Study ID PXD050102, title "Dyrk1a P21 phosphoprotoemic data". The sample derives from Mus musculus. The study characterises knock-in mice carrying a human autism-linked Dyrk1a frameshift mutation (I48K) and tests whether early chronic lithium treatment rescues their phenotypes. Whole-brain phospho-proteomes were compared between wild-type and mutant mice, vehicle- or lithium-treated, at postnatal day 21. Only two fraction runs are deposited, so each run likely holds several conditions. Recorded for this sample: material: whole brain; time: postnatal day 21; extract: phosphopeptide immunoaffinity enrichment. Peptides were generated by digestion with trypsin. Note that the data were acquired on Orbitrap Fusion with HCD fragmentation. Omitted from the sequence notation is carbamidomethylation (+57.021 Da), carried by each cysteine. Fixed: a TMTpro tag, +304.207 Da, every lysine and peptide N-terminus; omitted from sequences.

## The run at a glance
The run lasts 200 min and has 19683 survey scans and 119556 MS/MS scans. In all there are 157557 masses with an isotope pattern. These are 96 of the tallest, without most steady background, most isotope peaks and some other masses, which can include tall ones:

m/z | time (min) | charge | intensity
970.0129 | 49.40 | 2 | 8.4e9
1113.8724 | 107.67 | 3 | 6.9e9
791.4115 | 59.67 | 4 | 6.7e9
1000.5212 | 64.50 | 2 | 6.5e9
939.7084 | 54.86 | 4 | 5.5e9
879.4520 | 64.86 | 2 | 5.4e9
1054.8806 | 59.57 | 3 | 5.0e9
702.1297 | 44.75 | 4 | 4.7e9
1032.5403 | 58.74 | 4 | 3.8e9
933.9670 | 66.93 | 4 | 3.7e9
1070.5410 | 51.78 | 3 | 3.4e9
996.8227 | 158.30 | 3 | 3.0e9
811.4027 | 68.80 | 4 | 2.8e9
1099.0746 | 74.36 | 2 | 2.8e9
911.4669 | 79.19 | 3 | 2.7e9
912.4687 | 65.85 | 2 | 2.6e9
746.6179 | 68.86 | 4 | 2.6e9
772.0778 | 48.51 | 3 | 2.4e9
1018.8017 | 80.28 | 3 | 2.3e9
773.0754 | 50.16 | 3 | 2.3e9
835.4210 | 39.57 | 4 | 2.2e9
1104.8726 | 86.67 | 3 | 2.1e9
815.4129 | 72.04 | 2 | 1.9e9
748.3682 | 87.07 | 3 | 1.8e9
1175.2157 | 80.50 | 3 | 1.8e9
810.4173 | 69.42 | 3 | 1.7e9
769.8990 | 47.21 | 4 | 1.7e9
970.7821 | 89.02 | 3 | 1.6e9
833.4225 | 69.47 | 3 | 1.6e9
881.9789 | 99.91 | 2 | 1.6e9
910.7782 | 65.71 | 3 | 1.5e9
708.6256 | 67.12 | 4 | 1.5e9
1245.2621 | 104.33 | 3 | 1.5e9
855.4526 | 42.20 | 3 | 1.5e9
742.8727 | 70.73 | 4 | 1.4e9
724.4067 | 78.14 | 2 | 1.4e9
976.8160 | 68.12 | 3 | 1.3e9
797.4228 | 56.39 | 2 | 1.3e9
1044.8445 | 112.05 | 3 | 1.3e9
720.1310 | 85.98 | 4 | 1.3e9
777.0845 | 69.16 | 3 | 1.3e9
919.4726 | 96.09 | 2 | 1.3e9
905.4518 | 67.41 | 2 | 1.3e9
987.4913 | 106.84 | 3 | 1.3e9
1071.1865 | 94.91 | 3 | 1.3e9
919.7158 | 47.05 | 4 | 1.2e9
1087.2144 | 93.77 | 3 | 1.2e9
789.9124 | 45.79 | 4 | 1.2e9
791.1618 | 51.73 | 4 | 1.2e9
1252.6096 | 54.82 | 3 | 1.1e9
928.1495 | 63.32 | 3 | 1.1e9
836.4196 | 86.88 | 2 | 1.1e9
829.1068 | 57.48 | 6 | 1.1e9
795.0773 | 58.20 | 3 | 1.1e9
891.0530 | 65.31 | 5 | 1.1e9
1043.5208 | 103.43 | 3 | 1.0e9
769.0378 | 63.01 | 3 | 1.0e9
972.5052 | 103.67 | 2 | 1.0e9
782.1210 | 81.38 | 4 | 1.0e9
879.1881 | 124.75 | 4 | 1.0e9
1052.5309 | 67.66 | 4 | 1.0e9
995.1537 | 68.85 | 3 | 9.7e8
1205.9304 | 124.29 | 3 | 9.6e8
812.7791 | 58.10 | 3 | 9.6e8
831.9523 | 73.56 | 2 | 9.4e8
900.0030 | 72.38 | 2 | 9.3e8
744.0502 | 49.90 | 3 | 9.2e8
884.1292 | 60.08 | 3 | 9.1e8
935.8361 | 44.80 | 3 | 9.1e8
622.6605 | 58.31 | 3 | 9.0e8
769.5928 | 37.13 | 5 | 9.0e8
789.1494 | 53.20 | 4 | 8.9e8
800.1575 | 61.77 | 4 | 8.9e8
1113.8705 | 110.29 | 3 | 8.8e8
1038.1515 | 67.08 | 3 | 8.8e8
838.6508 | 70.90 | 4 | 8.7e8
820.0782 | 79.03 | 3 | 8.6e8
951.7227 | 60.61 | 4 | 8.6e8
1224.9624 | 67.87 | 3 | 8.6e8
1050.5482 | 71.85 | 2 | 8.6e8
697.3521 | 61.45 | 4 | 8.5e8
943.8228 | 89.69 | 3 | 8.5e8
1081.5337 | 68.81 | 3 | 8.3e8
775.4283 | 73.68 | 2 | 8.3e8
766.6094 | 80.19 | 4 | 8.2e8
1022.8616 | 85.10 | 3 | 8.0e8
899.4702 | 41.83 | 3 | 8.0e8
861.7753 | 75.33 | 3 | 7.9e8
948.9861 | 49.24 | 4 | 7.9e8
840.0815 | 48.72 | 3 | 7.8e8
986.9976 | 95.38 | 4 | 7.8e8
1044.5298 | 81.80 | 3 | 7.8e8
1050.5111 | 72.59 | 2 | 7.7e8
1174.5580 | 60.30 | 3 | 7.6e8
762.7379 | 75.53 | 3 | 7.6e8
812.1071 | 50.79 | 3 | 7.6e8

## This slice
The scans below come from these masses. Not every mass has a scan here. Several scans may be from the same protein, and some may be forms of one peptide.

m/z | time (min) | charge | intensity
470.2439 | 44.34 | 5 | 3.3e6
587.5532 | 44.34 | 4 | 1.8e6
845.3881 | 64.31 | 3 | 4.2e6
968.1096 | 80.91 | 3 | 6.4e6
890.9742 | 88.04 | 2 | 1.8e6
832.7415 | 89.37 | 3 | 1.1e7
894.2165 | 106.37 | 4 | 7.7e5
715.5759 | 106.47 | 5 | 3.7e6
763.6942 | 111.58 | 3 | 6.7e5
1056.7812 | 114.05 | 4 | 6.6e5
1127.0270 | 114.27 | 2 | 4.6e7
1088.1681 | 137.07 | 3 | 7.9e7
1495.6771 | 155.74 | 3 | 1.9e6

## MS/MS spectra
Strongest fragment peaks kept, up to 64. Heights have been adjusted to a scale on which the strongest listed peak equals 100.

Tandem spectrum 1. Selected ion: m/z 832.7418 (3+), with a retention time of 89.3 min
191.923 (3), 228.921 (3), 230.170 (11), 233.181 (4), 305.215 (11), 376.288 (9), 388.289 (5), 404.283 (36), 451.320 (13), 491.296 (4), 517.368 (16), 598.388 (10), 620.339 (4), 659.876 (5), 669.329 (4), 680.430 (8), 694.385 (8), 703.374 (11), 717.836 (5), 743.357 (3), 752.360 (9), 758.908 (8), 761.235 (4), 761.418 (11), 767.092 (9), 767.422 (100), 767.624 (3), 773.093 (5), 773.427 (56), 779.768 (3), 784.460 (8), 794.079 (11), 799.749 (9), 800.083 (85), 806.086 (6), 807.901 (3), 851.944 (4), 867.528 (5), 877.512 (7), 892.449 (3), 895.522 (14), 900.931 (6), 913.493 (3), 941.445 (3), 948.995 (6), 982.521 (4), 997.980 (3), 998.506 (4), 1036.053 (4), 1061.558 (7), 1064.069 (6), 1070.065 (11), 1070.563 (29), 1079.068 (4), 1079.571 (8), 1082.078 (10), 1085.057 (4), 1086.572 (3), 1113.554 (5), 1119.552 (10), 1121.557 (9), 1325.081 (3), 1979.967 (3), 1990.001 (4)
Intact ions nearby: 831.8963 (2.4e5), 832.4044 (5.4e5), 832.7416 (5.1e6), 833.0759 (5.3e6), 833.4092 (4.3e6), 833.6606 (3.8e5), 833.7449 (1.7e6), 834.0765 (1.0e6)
Shortlist:
1. VIYSQPS(ph)TRS(ph)EGEFK, 0.90
2. VIYSQPS(ph)T(ph)RSEGEFK, 0.05
Same sequence; the site is what is uncertain.
From: Junctional adhesion molecule A (F11r, O88792)
Labelled peaks, assuming the first: 305.22 is tag ion, 376.29 is a1, 404.28 is b1, 451.32 is y1, 517.37 is b2, 598.39 is y2, 620.34 is y8-H3PO4++, 659.88 is b9-H3PO4++, 669.33 is y8++, 680.43 is b3, 752.36 is y10-H3PO4++, 767.42 is y4-NH3, 784.46 is y4, 800.08 is prec-H3PO4+++, 807.90 is b11-H3PO4++, 867.53 is a5, 877.51 is b5-H2O, 895.52 is b5, 900.93 is b13-H3PO4++, 913.49 is y5, 941.45 is y13-H3PO4++, 982.52 is y6-H3PO4, 997.98 is y14-H3PO4++

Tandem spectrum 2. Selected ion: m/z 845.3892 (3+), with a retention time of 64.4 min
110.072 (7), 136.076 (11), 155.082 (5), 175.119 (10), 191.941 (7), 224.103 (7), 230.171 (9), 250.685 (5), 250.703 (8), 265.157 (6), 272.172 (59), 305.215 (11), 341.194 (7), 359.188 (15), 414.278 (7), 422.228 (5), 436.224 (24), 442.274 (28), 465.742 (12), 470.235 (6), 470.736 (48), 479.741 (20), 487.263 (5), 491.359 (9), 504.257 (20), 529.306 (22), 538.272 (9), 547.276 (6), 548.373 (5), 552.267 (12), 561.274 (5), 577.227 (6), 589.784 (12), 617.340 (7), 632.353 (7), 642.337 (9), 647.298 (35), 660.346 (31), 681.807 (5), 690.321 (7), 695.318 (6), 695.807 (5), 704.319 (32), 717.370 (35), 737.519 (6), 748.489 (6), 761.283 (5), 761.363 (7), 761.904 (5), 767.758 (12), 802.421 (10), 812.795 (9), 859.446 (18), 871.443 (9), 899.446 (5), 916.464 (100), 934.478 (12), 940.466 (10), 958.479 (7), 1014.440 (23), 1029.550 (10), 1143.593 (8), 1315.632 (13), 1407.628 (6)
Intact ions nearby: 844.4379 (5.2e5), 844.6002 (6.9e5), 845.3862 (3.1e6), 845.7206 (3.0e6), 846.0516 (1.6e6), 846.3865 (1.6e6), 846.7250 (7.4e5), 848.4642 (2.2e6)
Shortlist:
1. HSMGPGSYGDNIGGGQIYS(ph)PR, 0.99
From: Pre-B-cell leukemia transcription factor 2 (Pbx2, O35984)
Labelled peaks: 110.07 is imm(H), 136.08 is imm(Y), 155.08 is GP internal, 175.12 is y1, 265.16 is b2++, 272.17 is y2, 305.22 is tag ion, 341.19 is y3-H3PO4, 359.19 is b4++, 414.28 is a1, 436.22 is b6++, 442.27 is b1, 470.74 is b7-H2O++, 479.74 is b7++, 504.26 is y4-H3PO4, 529.31 is b2, 552.27 is b8-H2O++, 561.27 is b8++, 577.23 is PGSYGD internal, 589.78 is b9++, 617.34 is y5-H3PO4, 632.35 is a3, 642.34 is b3-H2O, 647.30 is b10++, 660.35 is b3, 695.32 is b11-H2O++, 695.81 is b11-NH3++, 704.32 is b11++, 717.37 is b4, 802.42 is y7-H3PO4, 859.45 is y8-H3PO4, 871.44 is b6, 916.46 is y9-H3PO4, 940.47 is b7-H2O, 958.48 is b7, 1014.44 is y9, 1029.55 is y10-H3PO4, 1143.59 is y11-H3PO4, 1315.63 is y13-H3PO4, 1407.63 is b11

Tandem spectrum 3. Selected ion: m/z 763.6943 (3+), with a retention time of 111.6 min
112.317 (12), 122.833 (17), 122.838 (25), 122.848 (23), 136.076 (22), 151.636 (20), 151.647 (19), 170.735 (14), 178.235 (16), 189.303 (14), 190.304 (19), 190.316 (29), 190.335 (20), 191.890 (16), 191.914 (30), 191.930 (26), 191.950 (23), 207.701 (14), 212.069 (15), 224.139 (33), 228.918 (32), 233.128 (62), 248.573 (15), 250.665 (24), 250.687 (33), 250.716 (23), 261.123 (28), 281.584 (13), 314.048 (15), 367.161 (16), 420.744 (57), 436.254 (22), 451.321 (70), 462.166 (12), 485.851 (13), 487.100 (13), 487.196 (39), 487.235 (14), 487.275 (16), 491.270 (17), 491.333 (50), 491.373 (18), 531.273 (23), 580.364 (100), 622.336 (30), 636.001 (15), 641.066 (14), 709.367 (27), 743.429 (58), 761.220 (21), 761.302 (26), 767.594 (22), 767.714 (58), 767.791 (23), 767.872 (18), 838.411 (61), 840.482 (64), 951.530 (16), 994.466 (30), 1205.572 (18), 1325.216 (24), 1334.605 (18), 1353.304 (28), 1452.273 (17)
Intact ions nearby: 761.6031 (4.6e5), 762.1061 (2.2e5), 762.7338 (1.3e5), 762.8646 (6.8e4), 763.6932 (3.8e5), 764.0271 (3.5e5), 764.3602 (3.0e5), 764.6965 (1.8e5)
Shortlist:
1. MWSESS(ph)LDEPYEK, 0.60
2. MWSES(ph)SLDEPYEK, 0.35
Same sequence; the site is what is uncertain.
From: FERM domain-containing protein 4A (Frmd4a, Q8BIE6)
Labelled peaks, assuming the first: 136.08 is imm(Y), 420.74 is y4++, 436.25 is b1, 451.32 is y1, 580.36 is y2, 622.34 is b2, 709.37 is b3, 743.43 is y3, 838.41 is b4, 840.48 is y4, 994.47 is b6-H3PO4

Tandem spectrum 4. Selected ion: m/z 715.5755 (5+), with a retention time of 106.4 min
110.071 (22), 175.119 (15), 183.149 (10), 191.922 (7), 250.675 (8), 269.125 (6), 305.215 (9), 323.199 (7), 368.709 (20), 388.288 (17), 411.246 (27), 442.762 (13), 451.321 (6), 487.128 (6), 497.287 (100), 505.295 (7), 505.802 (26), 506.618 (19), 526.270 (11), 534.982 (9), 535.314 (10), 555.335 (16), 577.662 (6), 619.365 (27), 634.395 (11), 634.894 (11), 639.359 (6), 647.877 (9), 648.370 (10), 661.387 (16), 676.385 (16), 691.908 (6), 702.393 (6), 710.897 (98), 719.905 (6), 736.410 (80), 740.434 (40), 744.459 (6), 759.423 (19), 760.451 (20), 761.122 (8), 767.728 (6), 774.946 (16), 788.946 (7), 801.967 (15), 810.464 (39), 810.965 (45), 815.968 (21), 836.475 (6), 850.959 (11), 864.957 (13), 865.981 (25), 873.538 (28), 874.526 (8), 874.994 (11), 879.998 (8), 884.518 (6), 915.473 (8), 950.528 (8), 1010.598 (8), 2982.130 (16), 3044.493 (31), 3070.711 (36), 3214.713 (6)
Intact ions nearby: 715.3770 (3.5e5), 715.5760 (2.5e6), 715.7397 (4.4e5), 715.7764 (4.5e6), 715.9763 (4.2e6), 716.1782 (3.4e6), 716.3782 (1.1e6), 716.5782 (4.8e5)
Shortlist:
1. LQDVIHVQGGS(ph)PLQAS(ph)PDKVPLDVHR, 0.99
From: cGMP-dependent protein kinase 2 (Prkg2, Q61410)
Labelled peaks: 110.07 is imm(H), 175.12 is y1, 305.22 is tag ion, 368.71 is y6++, 411.25 is y3, 497.29 is b6-NH3++, 505.80 is b6++, 526.27 is y4, 555.34 is b7++, 619.37 is b8++, 634.40 is y8++, 634.89 is y8++ iso1, 639.36 is y5, 647.88 is b9++, 661.39 is b3, 676.39 is b10++, 691.91 is y9++, 710.90 is b11-H3PO4++, 736.41 is y6, 740.43 is y10++, 744.46 is PDKV internal, 759.42 is b12-H3PO4++, 760.45 is b4, 774.95 is y11-H3PO4++, 810.46 is y12-H3PO4++, 810.97 is y12-H3PO4++ iso1, 815.97 is b13-H3PO4++, 864.96 is b13++, 873.54 is b5, 880.00 is b14-H3PO4++, 1010.60 is b6

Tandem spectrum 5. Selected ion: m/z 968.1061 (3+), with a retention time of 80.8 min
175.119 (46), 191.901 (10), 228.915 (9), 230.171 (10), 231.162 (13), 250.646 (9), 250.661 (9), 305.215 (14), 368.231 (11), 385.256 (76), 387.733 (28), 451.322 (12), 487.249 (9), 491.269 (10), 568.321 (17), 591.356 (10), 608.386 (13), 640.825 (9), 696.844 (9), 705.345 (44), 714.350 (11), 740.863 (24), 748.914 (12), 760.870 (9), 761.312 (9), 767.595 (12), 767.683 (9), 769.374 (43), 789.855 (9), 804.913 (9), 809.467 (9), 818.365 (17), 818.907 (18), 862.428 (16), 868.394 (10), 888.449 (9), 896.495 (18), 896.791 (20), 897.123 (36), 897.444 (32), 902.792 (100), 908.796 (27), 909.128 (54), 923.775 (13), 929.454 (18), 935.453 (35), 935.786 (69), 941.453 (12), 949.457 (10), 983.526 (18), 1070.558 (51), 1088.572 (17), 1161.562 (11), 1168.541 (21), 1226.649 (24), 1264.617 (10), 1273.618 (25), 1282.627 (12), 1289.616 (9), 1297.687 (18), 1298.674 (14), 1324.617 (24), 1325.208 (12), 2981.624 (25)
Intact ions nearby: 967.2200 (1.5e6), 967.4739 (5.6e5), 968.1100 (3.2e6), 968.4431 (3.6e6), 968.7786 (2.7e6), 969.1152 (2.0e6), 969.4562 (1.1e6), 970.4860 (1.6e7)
Shortlist:
1. RFPS(ph)TGSCTEAGVSSSLQNS(ph)PIR, 0.95
From: FERM domain-containing protein 4A (Frmd4a, Q8BIE6)
Labelled peaks: 175.12 is y1, 231.16 is b1++, 305.22 is tag ion, 368.23 is y3-NH3, 385.26 is y3, 387.73 is b4-H3PO4++, 487.25 is b5++, 568.32 is y5-H3PO4, 591.36 is b2-NH3, 608.39 is b2, 640.83 is b9-H3PO4++, 705.35 is b10-H3PO4++, 740.86 is b11-H3PO4++, 769.37 is b12-H3PO4++, 789.86 is b11++, 809.47 is y7-H3PO4, 818.37 is b12++, 818.91 is b13-H3PO4++, 862.43 is b14-H3PO4++, 896.50 is y8-H3PO4, 935.45 is prec-H3PO4+++, 935.79 is prec-H3PO4+++ iso1, 949.46 is b16-H3PO4++, 983.53 is y9-H3PO4, 1070.56 is y10-H3PO4, 1168.54 is y10, 1226.65 is y12-H3PO4, 1297.69 is y13-H3PO4, 1324.62 is y12

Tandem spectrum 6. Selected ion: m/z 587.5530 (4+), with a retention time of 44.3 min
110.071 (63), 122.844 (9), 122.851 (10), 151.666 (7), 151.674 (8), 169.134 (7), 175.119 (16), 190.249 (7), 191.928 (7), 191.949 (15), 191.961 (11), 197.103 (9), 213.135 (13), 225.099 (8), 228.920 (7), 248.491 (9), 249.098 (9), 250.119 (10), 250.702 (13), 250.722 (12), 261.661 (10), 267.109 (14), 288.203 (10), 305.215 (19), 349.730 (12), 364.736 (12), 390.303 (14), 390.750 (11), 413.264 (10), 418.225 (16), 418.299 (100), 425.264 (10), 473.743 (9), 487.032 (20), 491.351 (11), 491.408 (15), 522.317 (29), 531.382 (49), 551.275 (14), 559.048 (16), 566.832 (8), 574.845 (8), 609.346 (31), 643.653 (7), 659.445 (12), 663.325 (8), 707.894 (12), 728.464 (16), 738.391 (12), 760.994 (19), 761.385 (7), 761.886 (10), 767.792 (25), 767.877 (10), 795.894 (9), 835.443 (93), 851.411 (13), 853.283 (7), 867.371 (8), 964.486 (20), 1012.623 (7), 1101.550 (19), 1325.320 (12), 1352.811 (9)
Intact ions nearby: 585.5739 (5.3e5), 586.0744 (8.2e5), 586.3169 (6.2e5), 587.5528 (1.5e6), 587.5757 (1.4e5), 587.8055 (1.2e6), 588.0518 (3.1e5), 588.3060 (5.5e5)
Shortlist:
1. LLQS(ph)PVSHHEPESPHLR, 0.99
From: Brefeldin A-inhibited guanine nucleotide-exchange protein 1 (Arfgef1, G3X9K3)
Labelled peaks: 110.07 is imm(H), 175.12 is y1, 197.10 is SH-CO internal, 213.14 is y3++, 225.10 is SH internal, 249.10 is HE-H2O internal, 261.66 is y4++, 267.11 is HE internal, 288.20 is y2, 305.22 is tag ion, 390.30 is a1, 418.23 is y7++, 418.30 is b1, 425.26 is y3, 473.74 is y8-H2O++, 522.32 is y4, 531.38 is b2, 551.28 is y9++, 574.85 is b8-H3PO4++, 609.35 is y5, 659.45 is b3, 663.33 is y11++, 707.89 is b10-H3PO4++, 728.46 is b4-H3PO4, 738.39 is y6, 761.39 is y13++, 761.89 is y13++ iso1, 795.89 is y14-H3PO4++, 835.44 is y7, 964.49 is y8, 1101.55 is y9

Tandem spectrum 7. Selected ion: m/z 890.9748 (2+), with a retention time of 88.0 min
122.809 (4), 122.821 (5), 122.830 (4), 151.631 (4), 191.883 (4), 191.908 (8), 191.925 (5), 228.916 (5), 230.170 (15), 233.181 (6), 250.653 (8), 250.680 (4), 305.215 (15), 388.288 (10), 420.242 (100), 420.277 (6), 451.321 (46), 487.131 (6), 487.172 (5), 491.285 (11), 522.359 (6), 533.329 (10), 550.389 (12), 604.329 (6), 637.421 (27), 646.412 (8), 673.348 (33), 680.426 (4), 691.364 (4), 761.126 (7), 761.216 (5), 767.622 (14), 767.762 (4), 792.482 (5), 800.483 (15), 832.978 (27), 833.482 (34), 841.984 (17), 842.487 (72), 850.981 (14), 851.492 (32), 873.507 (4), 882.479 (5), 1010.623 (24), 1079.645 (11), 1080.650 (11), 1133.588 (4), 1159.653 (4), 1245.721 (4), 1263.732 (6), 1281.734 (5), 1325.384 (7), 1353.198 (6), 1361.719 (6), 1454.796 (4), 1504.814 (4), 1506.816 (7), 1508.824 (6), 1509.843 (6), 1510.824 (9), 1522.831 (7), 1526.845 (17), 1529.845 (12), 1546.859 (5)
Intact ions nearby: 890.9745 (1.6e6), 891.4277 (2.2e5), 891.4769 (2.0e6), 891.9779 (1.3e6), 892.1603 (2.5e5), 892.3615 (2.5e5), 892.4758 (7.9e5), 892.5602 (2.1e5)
Shortlist:
1. DPSS(ph)PLYSVK, 0.99
From: ATP-dependent RNA helicase DDX19A (Ddx19a, Q61655) (or a close relative)
Labelled peaks: 305.22 is tag ion, 420.24 is b1, 451.32 is y1, 550.39 is y2, 604.33 is b3, 637.42 is y3, 673.35 is b4-H3PO4, 800.48 is y4, 841.98 is prec-H3PO4++, 1010.62 is y6, 1079.65 is y7-H3PO4, 1080.65 is y7-H3PO4 iso1, 1133.59 is b8-H3PO4, 1263.73 is y9-H3PO4

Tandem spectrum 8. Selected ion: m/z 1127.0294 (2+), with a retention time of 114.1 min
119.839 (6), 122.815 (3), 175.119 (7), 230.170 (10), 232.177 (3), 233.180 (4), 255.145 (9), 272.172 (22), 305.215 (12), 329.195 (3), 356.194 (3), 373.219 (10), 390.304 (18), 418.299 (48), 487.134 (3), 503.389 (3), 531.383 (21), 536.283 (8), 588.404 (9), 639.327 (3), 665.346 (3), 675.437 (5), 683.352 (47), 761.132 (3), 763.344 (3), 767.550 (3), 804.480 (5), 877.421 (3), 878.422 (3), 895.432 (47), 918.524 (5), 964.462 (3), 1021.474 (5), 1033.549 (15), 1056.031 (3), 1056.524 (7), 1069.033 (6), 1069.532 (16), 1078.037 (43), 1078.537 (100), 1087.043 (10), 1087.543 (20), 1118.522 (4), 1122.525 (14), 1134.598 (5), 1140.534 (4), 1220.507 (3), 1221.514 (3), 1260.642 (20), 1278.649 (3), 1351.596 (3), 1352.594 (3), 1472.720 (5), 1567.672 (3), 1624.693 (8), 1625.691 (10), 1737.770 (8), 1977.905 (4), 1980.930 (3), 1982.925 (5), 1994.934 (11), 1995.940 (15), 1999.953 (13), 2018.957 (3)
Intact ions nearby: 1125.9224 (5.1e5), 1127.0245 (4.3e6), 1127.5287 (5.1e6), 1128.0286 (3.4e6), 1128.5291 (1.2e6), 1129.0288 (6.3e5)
Shortlist:
1. LLGSENDTGS(ph)PDFYTPR, 0.99
From: FERM domain-containing protein 4A (Frmd4a, Q8BIE6)
Labelled peaks: 175.12 is y1, 255.15 is y2-NH3, 272.17 is y2, 305.22 is tag ion, 356.19 is y3-NH3, 373.22 is y3, 390.30 is a1, 418.30 is b1, 503.39 is a2, 531.38 is b2, 536.28 is y4, 588.40 is b3, 665.35 is y5-H2O, 675.44 is b4, 683.35 is y5, 804.48 is b5, 877.42 is y7-H2O, 878.42 is y7-H2O iso1, 895.43 is y7, 918.52 is b6, 964.46 is y8-H3PO4, 1021.47 is y9-H3PO4, 1033.55 is b7, 1078.04 is prec-H3PO4++, 1078.54 is prec-H3PO4++ iso1, 1122.53 is y10-H3PO4, 1134.60 is b8, 1220.51 is y10, 1221.51 is y10 iso1, 1260.64 is b10-H3PO4, 1351.60 is y12-H3PO4, 1352.59 is y12-H3PO4 iso1, 1472.72 is b12-H3PO4, 1567.67 is y14-H3PO4, 1624.69 is y15-H3PO4, 1625.69 is y15-H3PO4 iso1, 1737.77 is y16-H3PO4

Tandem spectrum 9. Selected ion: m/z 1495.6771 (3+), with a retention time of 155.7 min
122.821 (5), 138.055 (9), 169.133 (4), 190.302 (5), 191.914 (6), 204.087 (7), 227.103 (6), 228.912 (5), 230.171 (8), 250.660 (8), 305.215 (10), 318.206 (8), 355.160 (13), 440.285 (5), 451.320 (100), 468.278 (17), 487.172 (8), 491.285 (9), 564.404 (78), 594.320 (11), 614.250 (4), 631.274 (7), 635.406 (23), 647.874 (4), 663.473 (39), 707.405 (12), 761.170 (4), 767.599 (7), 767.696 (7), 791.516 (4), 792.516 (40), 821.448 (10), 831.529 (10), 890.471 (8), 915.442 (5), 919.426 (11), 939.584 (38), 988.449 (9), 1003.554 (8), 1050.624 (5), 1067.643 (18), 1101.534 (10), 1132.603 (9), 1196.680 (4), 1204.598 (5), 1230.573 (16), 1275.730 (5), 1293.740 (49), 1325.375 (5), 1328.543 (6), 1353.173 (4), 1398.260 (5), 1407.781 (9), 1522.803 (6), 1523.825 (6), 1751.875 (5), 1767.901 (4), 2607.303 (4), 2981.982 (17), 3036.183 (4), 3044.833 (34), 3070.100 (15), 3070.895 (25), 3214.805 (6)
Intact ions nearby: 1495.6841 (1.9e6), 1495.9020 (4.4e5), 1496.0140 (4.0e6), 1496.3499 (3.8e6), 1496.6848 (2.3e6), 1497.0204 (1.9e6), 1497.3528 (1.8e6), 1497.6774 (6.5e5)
Shortlist:
1. YGS(ph)LNS(ph)LESTSSSGIGSYSTQM(ox)SGTDNPEQFEVLK, 0.99
From: Brefeldin A-inhibited guanine nucleotide-exchange protein 1 (Arfgef1, G3X9K3)
Labelled peaks: 227.10 is PE internal, 305.22 is tag ion, 355.16 is PEQ internal, 440.29 is a1, 451.32 is y1, 468.28 is b1, 564.40 is y2, 594.32 is b3-H3PO4, 631.27 is PEQFE internal, 663.47 is y3, 707.41 is b4-H3PO4, 792.52 is y4, 821.45 is b5-H3PO4, 919.43 is b5, 939.58 is y5, 988.45 is b6-H3PO4, 1050.62 is y6-NH3, 1067.64 is y6, 1101.53 is b7-H3PO4, 1196.68 is y7, 1230.57 is b8-H3PO4, 1275.73 is y8-H2O, 1293.74 is y8, 1328.54 is b8, 1407.78 is y9, 1522.80 is y10, 1767.90 is y13

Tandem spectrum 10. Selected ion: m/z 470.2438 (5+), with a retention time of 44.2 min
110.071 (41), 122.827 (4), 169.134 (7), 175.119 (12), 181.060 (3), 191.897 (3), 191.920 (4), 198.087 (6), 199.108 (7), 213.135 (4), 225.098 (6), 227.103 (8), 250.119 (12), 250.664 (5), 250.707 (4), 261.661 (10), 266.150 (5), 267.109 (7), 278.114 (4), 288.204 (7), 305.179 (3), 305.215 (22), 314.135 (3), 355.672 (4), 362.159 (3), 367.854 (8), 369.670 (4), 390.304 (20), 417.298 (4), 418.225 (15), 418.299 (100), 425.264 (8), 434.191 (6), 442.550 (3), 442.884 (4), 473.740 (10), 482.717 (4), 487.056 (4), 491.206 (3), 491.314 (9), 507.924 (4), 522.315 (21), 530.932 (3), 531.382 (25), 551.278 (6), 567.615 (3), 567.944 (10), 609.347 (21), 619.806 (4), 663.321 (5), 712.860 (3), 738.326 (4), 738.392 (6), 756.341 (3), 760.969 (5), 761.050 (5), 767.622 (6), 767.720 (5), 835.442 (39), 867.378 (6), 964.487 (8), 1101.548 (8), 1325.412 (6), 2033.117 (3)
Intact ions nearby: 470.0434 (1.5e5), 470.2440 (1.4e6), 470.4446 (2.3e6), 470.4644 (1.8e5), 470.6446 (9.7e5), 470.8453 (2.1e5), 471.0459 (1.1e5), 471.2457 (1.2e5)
Same neutral mass as scan 6, at another charge and at about the same time. The peaks in common include scan 6's y5, y6, y7, y7++, y8, y9, y9++ and y11++.
Shortlist:
1. LLQS(ph)PVSHHEPESPHLR, 0.99
From: Brefeldin A-inhibited guanine nucleotide-exchange protein 1 (Arfgef1, G3X9K3)
Labelled peaks: 110.07 is imm(H), 175.12 is y1, 199.11 is EP-CO internal, 213.14 is y3++, 225.10 is SH internal, 227.10 is EP internal, 261.66 is y4++, 267.11 is HE internal, 288.20 is y2, 305.18 is y5++, 305.22 is tag ion, 314.14 is PES internal, 362.16 is SHH internal, 367.85 is y9+++, 390.30 is a1, 418.23 is y7++, 418.30 is b1, 425.26 is y3, 442.55 is y11+++, 442.88 is y11+++ iso1, 473.74 is y8-H2O++, 507.92 is y13+++, 522.32 is y4, 531.38 is b2, 551.28 is y9++, 609.35 is y5, 619.81 is y10++, 663.32 is y11++, 712.86 is y12++, 738.39 is y6, 835.44 is y7, 964.49 is y8, 1101.55 is y9

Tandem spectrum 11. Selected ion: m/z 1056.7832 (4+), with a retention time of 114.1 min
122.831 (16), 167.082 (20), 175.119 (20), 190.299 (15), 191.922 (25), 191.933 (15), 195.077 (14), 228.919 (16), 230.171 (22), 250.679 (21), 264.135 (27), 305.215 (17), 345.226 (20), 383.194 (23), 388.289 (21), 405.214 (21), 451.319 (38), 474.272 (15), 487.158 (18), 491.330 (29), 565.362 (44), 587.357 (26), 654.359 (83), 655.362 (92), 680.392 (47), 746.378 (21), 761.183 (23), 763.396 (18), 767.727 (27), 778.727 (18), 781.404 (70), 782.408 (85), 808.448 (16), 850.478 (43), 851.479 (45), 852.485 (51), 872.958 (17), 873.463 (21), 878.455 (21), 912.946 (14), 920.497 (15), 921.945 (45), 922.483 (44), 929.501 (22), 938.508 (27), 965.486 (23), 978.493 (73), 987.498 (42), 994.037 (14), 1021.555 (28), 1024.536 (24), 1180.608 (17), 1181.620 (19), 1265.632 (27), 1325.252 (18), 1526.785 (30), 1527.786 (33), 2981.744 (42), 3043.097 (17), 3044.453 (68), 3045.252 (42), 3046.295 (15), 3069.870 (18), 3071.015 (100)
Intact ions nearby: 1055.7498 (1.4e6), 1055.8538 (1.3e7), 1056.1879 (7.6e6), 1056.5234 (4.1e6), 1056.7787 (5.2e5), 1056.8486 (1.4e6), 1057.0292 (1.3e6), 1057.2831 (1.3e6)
Shortlist:
1. KHSSGEQETS(ph)TLPS(ph)PPLLTTVEDVNQDNK, 0.10
2. KHSS(ph)GEQETS(ph)TLPSPPLLTTVEDVNQDNK, 0.10
3. KHSS(ph)GEQETSTLPS(ph)PPLLTTVEDVNQDNK, 0.10
4. KHS(ph)SGEQETS(ph)TLPSPPLLTTVEDVNQDNK, 0.05
5. something unlisted, 0.65
Same sequence; the site is what is uncertain.
From: Granule associated Rac and RHOG effector 1 (Garre1, Q8C5X1), if the peptide is right
Labelled peaks, assuming the first: 305.22 is tag ion, 451.32 is y1, 565.36 is y2, 680.39 is y3, 808.45 is y4, 921.95 is b11-H2O++, 922.48 is y5, 938.51 is b12-H3PO4++, 978.49 is b12-H2O++, 987.50 is b12++, 994.04 is y15++, 1021.56 is y6, 1265.63 is y8

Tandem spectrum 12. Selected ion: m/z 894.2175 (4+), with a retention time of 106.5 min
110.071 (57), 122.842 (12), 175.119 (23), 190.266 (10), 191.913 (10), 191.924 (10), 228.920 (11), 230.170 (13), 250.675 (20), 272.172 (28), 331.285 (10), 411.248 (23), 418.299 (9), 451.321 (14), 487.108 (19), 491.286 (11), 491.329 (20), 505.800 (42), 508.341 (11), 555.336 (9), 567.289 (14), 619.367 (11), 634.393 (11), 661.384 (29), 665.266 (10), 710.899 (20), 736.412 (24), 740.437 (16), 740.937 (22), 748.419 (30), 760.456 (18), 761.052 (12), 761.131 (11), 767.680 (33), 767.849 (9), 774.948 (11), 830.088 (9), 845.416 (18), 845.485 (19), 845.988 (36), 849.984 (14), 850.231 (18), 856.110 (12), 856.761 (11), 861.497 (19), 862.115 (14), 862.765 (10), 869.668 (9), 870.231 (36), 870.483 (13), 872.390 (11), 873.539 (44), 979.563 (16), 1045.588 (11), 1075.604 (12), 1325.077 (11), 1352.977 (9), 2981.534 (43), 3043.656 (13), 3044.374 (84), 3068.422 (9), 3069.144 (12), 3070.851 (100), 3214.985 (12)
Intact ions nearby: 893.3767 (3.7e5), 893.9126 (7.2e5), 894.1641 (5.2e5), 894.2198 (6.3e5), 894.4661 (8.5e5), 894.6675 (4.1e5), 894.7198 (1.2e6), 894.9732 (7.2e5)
Same neutral mass as scan 4, at another charge and at about the same time. Shared peaks include scan 4's b6++, b7++, b8++, y1, y3, y6, y8++ and y10++.
Shortlist:
1. LQDVIHVQGGS(ph)PLQAS(ph)PDKVPLDVHR, 0.99
From: cGMP-dependent protein kinase 2 (Prkg2, Q61410)
Labelled peaks: 110.07 is imm(H), 175.12 is y1, 411.25 is y3, 418.30 is b1, 505.80 is b6++, 555.34 is b7++, 619.37 is b8++, 634.39 is y8++, 661.38 is b3, 710.90 is b11-H3PO4++, 736.41 is y6, 740.44 is y10++, 740.94 is y10++ iso1, 760.46 is b4, 774.95 is y11-H3PO4++, 873.54 is b5, 979.56 is y15-H3PO4++

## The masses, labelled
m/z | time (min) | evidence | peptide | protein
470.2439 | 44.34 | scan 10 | LLQS(ph)PVSHHEPESPHLR | Arfgef1
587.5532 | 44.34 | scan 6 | LLQS(ph)PVSHHEPESPHLR | Arfgef1
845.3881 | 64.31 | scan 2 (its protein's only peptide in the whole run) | HSMGPGSYGDNIGGGQIYS(ph)PR | Pbx2 (rests on one peptide)
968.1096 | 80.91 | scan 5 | RFPS(ph)TGSCTEAGVSSSLQNS(ph)PIR | Frmd4a
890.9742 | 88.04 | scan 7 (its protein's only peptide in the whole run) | DPSS(ph)PLYSVK | Ddx19a (or a close relative) (rests on one peptide)
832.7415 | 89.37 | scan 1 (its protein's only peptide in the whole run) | VIYSQPS(ph)TRS(ph)EGEFK (site uncertain) | F11r (rests on one peptide)
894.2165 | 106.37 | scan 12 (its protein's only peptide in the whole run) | LQDVIHVQGGS(ph)PLQAS(ph)PDKVPLDVHR | Prkg2 (rests on one peptide)
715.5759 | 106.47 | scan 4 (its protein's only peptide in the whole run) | LQDVIHVQGGS(ph)PLQAS(ph)PDKVPLDVHR | Prkg2 (rests on one peptide)
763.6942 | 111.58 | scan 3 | MWSESS(ph)LDEPYEK (site uncertain) | Frmd4a
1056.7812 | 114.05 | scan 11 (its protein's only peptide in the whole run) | KHSSGEQETS(ph)TLPS(ph)PPLLTTVEDVNQDNK (only a guess) | Garre1, if the peptide is right (rests on one peptide)
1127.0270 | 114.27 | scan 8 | LLGSENDTGS(ph)PDFYTPR | Frmd4a
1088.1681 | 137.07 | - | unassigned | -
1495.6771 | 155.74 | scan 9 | YGS(ph)LNS(ph)LESTSSSGIGSYSTQM(ox)SGTDNPEQFEVLK | Arfgef1

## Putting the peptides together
- Scans 3, 5 and 8: 3 peptides of FERM domain-containing protein 4A (Frmd4a, Q8BIE6). These scans cover residues 596-608, 623-645 and 703-719 of its 1020 residues.
- Scans 6, 9 and 10: 2 peptides of Brefeldin A-inhibited guanine nucleotide-exchange protein 1 (Arfgef1, G3X9K3). These scans cover residues 231-247 and 659-693 of its 1846 residues.